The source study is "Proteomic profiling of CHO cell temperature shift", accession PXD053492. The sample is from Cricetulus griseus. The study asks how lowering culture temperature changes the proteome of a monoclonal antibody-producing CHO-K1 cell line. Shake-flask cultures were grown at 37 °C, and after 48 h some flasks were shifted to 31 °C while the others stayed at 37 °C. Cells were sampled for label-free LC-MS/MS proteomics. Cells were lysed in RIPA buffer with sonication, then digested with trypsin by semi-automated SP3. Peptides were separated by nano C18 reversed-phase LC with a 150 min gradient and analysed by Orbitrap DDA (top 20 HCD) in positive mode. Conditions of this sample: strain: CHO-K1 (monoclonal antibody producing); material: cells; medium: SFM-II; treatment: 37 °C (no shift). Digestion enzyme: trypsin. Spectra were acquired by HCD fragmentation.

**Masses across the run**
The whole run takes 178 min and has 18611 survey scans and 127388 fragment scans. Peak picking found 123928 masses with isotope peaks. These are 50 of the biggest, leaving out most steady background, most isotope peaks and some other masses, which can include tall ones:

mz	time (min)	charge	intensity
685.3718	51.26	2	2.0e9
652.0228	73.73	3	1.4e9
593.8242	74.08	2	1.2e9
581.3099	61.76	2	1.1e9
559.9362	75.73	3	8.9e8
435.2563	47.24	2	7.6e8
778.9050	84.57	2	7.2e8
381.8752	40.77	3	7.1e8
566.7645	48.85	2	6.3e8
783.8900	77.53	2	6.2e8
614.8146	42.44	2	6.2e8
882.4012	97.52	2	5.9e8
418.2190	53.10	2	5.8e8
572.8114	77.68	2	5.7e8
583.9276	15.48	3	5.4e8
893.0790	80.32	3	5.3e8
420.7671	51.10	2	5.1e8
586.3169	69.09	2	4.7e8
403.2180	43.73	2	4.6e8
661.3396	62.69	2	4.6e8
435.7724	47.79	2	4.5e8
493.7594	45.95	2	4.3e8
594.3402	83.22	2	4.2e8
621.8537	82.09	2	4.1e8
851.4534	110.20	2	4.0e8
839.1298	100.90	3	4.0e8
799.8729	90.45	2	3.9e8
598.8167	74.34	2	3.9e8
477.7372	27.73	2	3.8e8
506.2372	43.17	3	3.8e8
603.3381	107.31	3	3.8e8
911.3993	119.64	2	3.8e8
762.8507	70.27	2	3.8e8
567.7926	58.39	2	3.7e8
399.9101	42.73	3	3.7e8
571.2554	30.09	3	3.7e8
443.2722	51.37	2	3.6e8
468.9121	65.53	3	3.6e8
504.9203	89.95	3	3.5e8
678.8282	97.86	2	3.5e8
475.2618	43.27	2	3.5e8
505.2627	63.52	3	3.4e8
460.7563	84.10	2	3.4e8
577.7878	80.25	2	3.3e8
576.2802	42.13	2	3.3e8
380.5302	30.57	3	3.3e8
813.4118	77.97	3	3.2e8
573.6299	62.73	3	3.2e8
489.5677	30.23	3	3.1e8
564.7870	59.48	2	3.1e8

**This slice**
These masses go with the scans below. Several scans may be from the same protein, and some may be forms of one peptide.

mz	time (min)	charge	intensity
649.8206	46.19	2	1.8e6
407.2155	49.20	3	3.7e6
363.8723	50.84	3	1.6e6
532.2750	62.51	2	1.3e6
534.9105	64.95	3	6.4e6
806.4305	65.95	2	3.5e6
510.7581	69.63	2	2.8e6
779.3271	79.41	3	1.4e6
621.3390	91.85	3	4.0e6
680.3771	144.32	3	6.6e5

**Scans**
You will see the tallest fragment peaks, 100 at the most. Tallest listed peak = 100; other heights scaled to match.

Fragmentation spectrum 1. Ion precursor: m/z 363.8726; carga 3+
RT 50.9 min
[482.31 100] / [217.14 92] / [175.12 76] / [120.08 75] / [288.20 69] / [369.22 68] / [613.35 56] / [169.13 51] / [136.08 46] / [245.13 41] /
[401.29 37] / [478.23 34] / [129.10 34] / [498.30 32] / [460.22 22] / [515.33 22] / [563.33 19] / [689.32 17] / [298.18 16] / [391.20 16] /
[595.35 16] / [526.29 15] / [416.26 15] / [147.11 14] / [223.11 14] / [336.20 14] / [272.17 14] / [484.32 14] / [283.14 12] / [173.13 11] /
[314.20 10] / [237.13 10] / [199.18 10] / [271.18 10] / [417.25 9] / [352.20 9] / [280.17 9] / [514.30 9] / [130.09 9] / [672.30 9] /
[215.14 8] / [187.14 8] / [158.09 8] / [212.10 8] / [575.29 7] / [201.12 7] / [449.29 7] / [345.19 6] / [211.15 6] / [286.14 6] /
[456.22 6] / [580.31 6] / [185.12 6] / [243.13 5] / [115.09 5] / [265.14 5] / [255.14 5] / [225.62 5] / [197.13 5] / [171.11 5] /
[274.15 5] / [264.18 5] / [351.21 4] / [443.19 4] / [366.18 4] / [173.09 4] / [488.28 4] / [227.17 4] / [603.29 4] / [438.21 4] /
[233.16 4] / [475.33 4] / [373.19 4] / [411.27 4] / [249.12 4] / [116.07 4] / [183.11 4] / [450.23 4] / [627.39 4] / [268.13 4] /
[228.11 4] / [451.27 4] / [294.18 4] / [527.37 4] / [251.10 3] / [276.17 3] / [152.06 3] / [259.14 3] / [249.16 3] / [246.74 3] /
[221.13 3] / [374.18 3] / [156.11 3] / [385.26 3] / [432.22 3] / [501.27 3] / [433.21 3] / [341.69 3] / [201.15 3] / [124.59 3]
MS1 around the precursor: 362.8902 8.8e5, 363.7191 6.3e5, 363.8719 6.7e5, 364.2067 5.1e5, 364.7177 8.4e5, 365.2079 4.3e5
Putative peptide: KFDSPNILR (prob. 0.99)
Labelled peaks:
175.12,y1
120.08,imm(F)
288.20,y2
401.29,y3
478.23,b4
498.30,y4-NH3
460.22,b4-H2O
515.33,y4
689.32,b6
298.18,y5-NH3²⁺
391.20,b3
595.35,y5-NH3
271.18,y2-NH3
672.30,b6-NH3
158.09,y1-NH3
575.29,b5
373.19,b3-H2O
450.23,a4
276.17,b2
259.14,b2-NH3
341.69,y6-NH3²⁺
201.15,y3²⁺

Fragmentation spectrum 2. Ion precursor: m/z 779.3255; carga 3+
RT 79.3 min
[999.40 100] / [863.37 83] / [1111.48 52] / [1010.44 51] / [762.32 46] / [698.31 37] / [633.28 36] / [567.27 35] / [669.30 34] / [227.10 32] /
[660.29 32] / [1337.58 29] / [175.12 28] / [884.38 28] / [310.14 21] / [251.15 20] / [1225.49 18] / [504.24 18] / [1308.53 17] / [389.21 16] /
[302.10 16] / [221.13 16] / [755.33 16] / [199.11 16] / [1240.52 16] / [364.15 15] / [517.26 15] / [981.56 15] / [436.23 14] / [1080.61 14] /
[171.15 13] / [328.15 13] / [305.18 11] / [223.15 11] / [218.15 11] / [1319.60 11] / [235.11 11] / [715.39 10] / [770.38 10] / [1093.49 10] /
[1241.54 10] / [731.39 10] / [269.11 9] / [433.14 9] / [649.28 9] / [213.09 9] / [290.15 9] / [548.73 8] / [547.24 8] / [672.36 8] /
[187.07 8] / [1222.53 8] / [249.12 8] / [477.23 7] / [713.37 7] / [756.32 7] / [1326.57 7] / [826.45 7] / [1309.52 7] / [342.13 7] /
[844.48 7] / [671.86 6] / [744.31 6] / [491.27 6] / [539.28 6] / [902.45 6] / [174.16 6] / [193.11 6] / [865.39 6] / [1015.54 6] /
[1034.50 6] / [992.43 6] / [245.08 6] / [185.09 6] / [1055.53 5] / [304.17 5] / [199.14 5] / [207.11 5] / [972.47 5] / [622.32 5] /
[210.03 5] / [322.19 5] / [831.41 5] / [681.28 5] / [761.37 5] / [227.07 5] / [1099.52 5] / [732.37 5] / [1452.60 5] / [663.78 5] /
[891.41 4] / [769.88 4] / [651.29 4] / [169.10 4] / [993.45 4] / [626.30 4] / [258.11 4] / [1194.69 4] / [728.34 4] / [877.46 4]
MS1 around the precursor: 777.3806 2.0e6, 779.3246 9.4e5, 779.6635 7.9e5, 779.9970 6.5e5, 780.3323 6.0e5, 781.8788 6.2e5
Putative peptide: HLANMMGEDPETFTEEDVDR (prob. 0.99)
Labelled peaks:
999.40,b9
863.37,y7
1111.48,y9
1010.44,y8
762.32,y6
698.31,b6
633.28,y5
567.27,b5
669.30,y11²⁺
227.10,internal-PE
660.29,y11-H2O²⁺
1337.58,y11
175.12,y1
884.38,b8
310.14,internal-PET-H2O
251.15,b2
1225.49,b11
504.24,y4
1308.53,b12-H2O
389.21,y3
302.10,internal-GED
221.13,internal-TF-CO
755.33,b7
199.11,internal-PE-CO
1240.52,y10
436.23,b4
328.15,internal-PET
223.15,a2
1093.49,y9-H2O
433.14,internal-MGED
213.09,internal-DP
290.15,y2
548.73,b10²⁺
547.24,y9-H2O²⁺
187.07,internal-GE
1222.53,y10-H2O
249.12,internal-TF
1309.52,b12-NH3
342.13,internal-EDP
744.31,y6-H2O
992.43,y8-H2O
245.08,internal-ED
185.09,internal-DP-CO
304.17,b3-H2O
322.19,b3
681.28,b6-NH3
1452.60,y12
663.78,b12²⁺

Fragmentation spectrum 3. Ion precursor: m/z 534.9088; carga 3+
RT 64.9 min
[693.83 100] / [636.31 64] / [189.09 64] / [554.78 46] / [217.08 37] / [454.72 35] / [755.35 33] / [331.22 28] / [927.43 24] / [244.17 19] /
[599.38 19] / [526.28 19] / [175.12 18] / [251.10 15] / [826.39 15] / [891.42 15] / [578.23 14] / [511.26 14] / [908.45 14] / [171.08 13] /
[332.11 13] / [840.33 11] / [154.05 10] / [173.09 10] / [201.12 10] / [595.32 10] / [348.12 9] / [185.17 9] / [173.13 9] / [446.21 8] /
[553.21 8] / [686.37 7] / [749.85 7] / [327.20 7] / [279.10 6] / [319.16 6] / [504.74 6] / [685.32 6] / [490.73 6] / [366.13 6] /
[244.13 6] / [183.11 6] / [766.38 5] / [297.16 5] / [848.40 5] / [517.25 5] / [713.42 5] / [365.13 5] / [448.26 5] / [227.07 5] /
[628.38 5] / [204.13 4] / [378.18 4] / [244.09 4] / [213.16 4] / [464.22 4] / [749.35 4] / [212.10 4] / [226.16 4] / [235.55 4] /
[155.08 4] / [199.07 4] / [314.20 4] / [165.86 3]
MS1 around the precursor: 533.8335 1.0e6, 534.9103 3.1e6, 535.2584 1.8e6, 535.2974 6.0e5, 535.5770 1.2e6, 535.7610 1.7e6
Putative peptide: SEDYSLPAYMDRR (prob. 0.99)
Labelled peaks:
693.83,y11²⁺
636.31,y10²⁺
189.09,a2
554.78,y9²⁺
217.08,b2
454.72,y7²⁺
331.22,y2
175.12,y1
251.10,internal-YS
891.42,y7-NH3
578.23,internal-PAYMD
511.26,y8²⁺
908.45,y7
332.11,b3
201.12,internal-SL
348.12,internal-DYS-H2O
173.13,internal-SL-CO
446.21,y7-NH3²⁺
749.85,y12-H2O²⁺ isotope
279.10,internal-DY
685.32,y11-NH3²⁺
366.13,internal-DYS
183.11,internal-SL-H2O
749.35,y12-H2O²⁺
199.07,b2-H2O
314.20,y2-NH3

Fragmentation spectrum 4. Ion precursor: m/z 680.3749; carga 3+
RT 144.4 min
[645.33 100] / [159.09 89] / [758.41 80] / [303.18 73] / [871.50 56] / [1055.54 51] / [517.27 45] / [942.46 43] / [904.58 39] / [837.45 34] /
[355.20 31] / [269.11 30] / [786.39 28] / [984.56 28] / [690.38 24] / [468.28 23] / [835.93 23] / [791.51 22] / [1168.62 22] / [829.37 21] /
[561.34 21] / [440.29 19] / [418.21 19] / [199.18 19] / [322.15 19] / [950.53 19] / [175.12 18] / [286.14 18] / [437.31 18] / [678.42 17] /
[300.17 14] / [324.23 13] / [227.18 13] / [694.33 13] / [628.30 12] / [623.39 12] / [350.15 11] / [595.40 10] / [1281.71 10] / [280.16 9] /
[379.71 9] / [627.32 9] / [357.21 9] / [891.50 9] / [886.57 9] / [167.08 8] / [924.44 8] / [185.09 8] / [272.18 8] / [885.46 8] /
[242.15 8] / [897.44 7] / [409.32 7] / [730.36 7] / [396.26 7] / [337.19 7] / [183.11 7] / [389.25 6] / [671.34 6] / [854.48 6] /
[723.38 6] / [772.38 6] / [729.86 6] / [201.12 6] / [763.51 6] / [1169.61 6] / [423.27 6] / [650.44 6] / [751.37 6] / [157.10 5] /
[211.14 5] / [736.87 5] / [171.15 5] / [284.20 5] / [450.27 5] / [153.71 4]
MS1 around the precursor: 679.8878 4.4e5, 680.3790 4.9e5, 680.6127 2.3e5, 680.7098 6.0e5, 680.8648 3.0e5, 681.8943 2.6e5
Putative peptide: LGDVWEELLLLLQVDQR (prob. 0.99)
Labelled peaks:
645.33,y5
159.09,imm(W)
758.41,y6
303.18,y2
871.50,y7
1055.54,b9
517.27,y4
942.46,b8
1168.62,b10
829.37,b7
418.21,y3
199.18,internal-LL-CO
175.12,y1
286.14,b3
227.18,internal-LL
628.30,y5-NH3
1281.71,b11
379.71,y6²⁺
627.32,y5-H2O
924.44,b8-H2O
242.15,internal-LQ
Likely co-fragmented peptide: VKEDEDDKTVLDLAVVLFETATLR, charge 4, m/z 680.61; its peaks: b3 357.21, y3 389.25, y5 561.34, y6 690.38, y7 837.45, y8 950.53

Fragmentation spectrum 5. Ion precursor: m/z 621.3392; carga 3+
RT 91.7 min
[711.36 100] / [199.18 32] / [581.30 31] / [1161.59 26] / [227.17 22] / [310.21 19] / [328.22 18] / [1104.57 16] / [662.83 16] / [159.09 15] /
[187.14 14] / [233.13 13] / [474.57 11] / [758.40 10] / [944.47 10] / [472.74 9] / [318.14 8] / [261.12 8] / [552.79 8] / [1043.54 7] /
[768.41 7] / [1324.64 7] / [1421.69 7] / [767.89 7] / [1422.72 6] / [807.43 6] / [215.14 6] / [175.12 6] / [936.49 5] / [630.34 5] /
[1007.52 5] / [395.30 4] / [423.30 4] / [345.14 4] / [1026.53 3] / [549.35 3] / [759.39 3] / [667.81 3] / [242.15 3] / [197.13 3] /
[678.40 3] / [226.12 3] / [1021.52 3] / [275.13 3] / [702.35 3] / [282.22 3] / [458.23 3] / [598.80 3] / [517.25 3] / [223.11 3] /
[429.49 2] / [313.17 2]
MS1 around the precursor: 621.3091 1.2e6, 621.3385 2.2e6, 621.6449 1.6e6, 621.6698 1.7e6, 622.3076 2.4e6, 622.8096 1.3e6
Putative peptide: LLTLPYGPAEEEFVKR (prob. 0.99)
Labelled peaks:
711.36,y12²⁺
199.18,a2
581.30,y10²⁺
1161.59,y10
227.17,b2
310.21,b3-H2O
328.22,b3
1104.57,y9
662.83,y11²⁺
187.14,internal-LT-CO
233.13,internal-PY-CO
318.14,internal-PYG
261.12,internal-PY
552.79,y9²⁺
1324.64,y11
1421.69,y12
767.89,y13²⁺
807.43,y6
215.14,internal-LT
175.12,y1
936.49,y7
1007.52,y8
423.30,b4-H2O
549.35,y4
759.39,y13-NH3²⁺
197.13,internal-LT-H2O
678.40,y5
226.12,internal-GPA
702.35,y12-H2O²⁺
Likely co-fragmented peptide: HHEILQWVLQTDSQQ, charge 3, m/z 621.31; its peaks: b2 275.13, b4 517.25, b5 630.34, b6 758.40, b7 944.47, b8 1043.54

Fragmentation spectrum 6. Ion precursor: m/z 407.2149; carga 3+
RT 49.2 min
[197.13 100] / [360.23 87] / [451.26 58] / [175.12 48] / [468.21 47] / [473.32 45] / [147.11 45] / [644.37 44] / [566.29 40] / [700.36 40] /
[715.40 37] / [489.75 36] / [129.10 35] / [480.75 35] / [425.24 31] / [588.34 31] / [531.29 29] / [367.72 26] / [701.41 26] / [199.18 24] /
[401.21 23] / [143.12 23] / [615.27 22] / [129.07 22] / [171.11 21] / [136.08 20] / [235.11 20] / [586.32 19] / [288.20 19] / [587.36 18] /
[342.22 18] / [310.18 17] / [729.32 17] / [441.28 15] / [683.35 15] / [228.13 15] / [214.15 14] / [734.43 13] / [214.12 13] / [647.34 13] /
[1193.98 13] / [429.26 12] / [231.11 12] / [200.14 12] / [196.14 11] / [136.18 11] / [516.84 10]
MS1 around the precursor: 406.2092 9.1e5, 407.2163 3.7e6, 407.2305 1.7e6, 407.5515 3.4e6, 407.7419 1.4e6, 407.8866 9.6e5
Putative peptide: QIEDFNIGKR (prob. 0.90)
Labelled peaks:
360.23,y3
175.12,y1
468.21,b4-H2O
473.32,y4
489.75,y8²⁺
480.75,y8-H2O²⁺
425.24,y7²⁺
367.72,y6²⁺
401.21,prec-H2O³⁺
615.27,b5-H2O
587.36,y5
729.32,b6-H2O
214.15,a2
734.43,y6

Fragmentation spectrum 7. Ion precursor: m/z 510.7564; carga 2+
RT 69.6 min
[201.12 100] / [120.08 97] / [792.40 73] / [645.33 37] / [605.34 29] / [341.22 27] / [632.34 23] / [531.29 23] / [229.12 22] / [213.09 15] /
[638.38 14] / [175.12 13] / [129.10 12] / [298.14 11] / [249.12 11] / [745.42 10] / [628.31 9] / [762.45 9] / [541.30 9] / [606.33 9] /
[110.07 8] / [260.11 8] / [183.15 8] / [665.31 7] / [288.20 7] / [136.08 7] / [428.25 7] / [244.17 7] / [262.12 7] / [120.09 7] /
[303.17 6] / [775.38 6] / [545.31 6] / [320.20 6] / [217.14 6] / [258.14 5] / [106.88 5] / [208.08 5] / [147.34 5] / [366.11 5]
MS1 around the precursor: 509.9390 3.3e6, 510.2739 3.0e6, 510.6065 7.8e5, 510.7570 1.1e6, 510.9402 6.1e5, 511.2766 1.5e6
Putative peptide: DIFNNEIR (prob. 0.99)
Labelled peaks:
201.12,a2
120.08,imm(F)
792.40,y6
645.33,y5
531.29,y4
229.12,b2
175.12,y1
628.31,y5-NH3
288.20,y2
262.12,internal-FN
775.38,y6-NH3

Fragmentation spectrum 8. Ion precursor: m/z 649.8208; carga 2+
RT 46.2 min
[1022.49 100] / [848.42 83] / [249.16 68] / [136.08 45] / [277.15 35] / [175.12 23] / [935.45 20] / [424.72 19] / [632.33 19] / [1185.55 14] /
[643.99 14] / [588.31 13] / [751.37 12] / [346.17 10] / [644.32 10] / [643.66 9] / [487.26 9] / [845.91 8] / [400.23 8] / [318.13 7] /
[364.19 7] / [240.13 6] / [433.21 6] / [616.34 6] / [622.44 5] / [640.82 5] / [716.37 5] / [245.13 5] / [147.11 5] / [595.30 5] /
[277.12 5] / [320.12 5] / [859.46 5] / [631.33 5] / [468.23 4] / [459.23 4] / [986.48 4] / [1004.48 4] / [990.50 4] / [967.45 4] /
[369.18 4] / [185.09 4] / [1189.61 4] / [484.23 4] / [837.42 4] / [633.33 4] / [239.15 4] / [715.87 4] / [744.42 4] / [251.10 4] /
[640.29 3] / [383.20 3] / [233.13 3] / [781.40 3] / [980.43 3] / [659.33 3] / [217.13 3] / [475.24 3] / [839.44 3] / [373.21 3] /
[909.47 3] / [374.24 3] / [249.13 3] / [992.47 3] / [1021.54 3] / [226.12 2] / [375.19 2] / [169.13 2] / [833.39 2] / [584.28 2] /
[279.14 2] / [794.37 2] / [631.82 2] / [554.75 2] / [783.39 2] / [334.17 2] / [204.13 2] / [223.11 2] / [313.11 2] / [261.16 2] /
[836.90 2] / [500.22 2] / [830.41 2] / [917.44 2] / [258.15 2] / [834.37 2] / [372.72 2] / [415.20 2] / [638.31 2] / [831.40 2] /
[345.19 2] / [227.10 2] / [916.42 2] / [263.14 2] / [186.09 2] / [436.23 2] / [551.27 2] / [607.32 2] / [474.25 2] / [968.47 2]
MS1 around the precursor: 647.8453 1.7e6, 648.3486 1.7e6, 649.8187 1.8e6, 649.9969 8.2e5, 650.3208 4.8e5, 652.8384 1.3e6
Putative peptide: IYSSPYTSPQR (prob. 0.99)
Labelled peaks:
1022.49,y9
848.42,y7
249.16,a2
136.08,imm(Y)
277.15,b2
175.12,y1
935.45,y8
424.72,y7²⁺
1185.55,y10
588.31,y5
751.37,y6
346.17,b3-H2O
487.26,y4
400.23,y3
364.19,b3
433.21,b4-H2O
640.82,prec-H2O²⁺
468.23,y8²⁺
459.23,y8-H2O²⁺
1004.48,y9-H2O
185.09,internal-SP
251.10,internal-YS
383.20,y3-NH3
226.12,internal-PQ
794.37,b7-H2O
223.11,internal-YS-CO
830.41,y7-H2O
917.44,y8-H2O
831.40,y7-NH3

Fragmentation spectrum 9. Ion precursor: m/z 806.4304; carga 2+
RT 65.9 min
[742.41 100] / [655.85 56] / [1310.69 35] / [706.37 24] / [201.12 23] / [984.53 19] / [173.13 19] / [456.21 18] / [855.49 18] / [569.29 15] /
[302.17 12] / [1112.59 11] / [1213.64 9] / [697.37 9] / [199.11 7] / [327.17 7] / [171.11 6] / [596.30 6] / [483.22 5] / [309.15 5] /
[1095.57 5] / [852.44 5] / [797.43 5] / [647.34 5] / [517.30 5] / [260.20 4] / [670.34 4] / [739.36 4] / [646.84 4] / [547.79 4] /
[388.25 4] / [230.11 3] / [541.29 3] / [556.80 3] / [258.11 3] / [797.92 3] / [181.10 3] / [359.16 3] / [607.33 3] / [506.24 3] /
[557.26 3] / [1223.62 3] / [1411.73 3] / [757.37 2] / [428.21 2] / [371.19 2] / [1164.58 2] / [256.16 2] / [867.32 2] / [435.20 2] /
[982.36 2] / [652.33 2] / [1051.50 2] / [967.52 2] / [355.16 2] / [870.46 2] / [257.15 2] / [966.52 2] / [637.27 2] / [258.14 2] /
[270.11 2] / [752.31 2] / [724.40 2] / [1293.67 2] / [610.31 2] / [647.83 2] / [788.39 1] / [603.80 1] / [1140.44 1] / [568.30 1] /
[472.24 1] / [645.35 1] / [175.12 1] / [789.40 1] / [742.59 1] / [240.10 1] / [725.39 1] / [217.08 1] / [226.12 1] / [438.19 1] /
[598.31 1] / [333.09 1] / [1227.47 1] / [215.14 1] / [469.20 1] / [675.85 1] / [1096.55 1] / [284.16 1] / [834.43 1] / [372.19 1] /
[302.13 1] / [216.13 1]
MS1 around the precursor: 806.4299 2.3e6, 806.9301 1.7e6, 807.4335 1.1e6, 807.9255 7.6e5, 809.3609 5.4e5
Putative peptide: SLTPTQEIPQEQIK (prob. 0.99)
Labelled peaks:
742.41,y6
655.85,y11²⁺
1310.69,y11
706.37,y12²⁺
201.12,b2
984.53,y8
173.13,a2
456.21,internal-PTQE
855.49,y7
569.29,internal-PTQEI
302.17,b3
1112.59,y9
1213.64,y10
697.37,y12-H2O²⁺
199.11,internal-TP
327.17,internal-PTQ
171.11,internal-TP-CO
596.30,internal-PQEQI
483.22,internal-PQEQ
309.15,internal-PTQ-H2O
1095.57,b10
852.44,b8-H2O
797.43,prec-H2O²⁺
647.34,y11-H2O²⁺ isotope
517.30,y4
260.20,y2
739.36,b7-H2O
646.84,y11-H2O²⁺
547.79,y9-H2O²⁺
388.25,y3
230.11,internal-TQ
556.80,y9²⁺
258.11,internal-QE
797.92,prec-NH3²⁺
181.10,internal-TP-H2O
359.16,internal-TQE
607.33,y10²⁺
1411.73,y12
757.37,b7
428.21,internal-TPTQ
371.19,internal-QEI
967.52,y8-H2O isotope
355.16,internal-PQE
870.46,b8
966.52,y8-H2O
724.40,y6-H2O
1293.67,y11-NH3
610.31,b6-H2O
472.24,internal-TQEI
645.35,y5
240.10,internal-QE-H2O
725.39,y6-NH3
226.12,internal-PQ
215.14,internal-LT
284.16,b3-H2O

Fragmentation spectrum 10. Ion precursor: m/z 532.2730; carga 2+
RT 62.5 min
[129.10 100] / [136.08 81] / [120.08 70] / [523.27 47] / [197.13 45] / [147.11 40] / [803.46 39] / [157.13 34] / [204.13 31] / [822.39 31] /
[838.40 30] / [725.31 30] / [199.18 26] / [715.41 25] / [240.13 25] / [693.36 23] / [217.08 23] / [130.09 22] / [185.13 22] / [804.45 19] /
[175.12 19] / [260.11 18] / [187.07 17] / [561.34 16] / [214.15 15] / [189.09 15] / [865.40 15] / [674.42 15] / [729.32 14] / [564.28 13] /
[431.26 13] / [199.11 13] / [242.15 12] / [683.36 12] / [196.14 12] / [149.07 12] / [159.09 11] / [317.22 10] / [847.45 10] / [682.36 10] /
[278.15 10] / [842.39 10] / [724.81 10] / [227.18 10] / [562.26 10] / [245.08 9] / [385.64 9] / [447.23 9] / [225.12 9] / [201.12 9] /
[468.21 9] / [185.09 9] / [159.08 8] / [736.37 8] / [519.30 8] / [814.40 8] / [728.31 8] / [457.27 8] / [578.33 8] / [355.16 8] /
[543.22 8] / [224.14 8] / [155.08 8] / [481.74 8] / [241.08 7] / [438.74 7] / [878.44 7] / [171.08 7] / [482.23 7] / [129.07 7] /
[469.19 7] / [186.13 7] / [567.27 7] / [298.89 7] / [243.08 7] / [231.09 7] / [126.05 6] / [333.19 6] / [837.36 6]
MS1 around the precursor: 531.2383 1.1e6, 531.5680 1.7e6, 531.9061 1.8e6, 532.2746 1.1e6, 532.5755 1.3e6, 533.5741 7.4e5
Putative peptide: QIEDFNIGK (prob. 0.99)
Labelled peaks:
129.10,y1-H2O
120.08,imm(F)
523.27,prec-H2O²⁺
147.11,y1
204.13,y2
822.39,y7
693.36,y6
130.09,y1-NH3
214.15,a2
729.32,b6-H2O
431.26,y4
242.15,b2
317.22,y3
842.39,b7-H2O
225.12,b2-NH3
468.21,b4-H2O
578.33,y5
224.14,b2-H2O
469.19,b4-NH3

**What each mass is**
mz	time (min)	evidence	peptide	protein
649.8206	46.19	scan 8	IYSSPYTSPQR	Mlkl
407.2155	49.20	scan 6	QIEDFNIGKR	Mrps9
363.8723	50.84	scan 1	KFDSPNILR	Mlkl
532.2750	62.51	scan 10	QIEDFNIGK	Mrps9
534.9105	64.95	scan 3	SEDYSLPAYMDRR	Cytochrome c oxidase subunit 4 (G3GRW1)
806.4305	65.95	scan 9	SLTPTQEIPQEQIK	Mlkl
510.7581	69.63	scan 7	DIFNNEIR	Mlkl
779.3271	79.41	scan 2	HLANMMGEDPETFTEEDVDR	Mrps9
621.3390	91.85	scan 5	LLTLPYGPAEEEFVKR	Mrps9
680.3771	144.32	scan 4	LGDVWEELLLLLQVDQR	Mlkl

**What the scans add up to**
- Scans 1, 4, 7, 8 and 9: 5 peptides of Mixed lineage kinase domain-like (Mlkl, G3I373). These scans cover residues 104-120, 170-183, 233-240, 244-252 and 359-369 of its 484 residues.
- Scans 2, 5, 6 and 10: 4 peptides of Small ribosomal subunit protein uS9m (Mrps9, G3H5N7). These scans cover residues 77-106 and 222-237 of its 390 residues.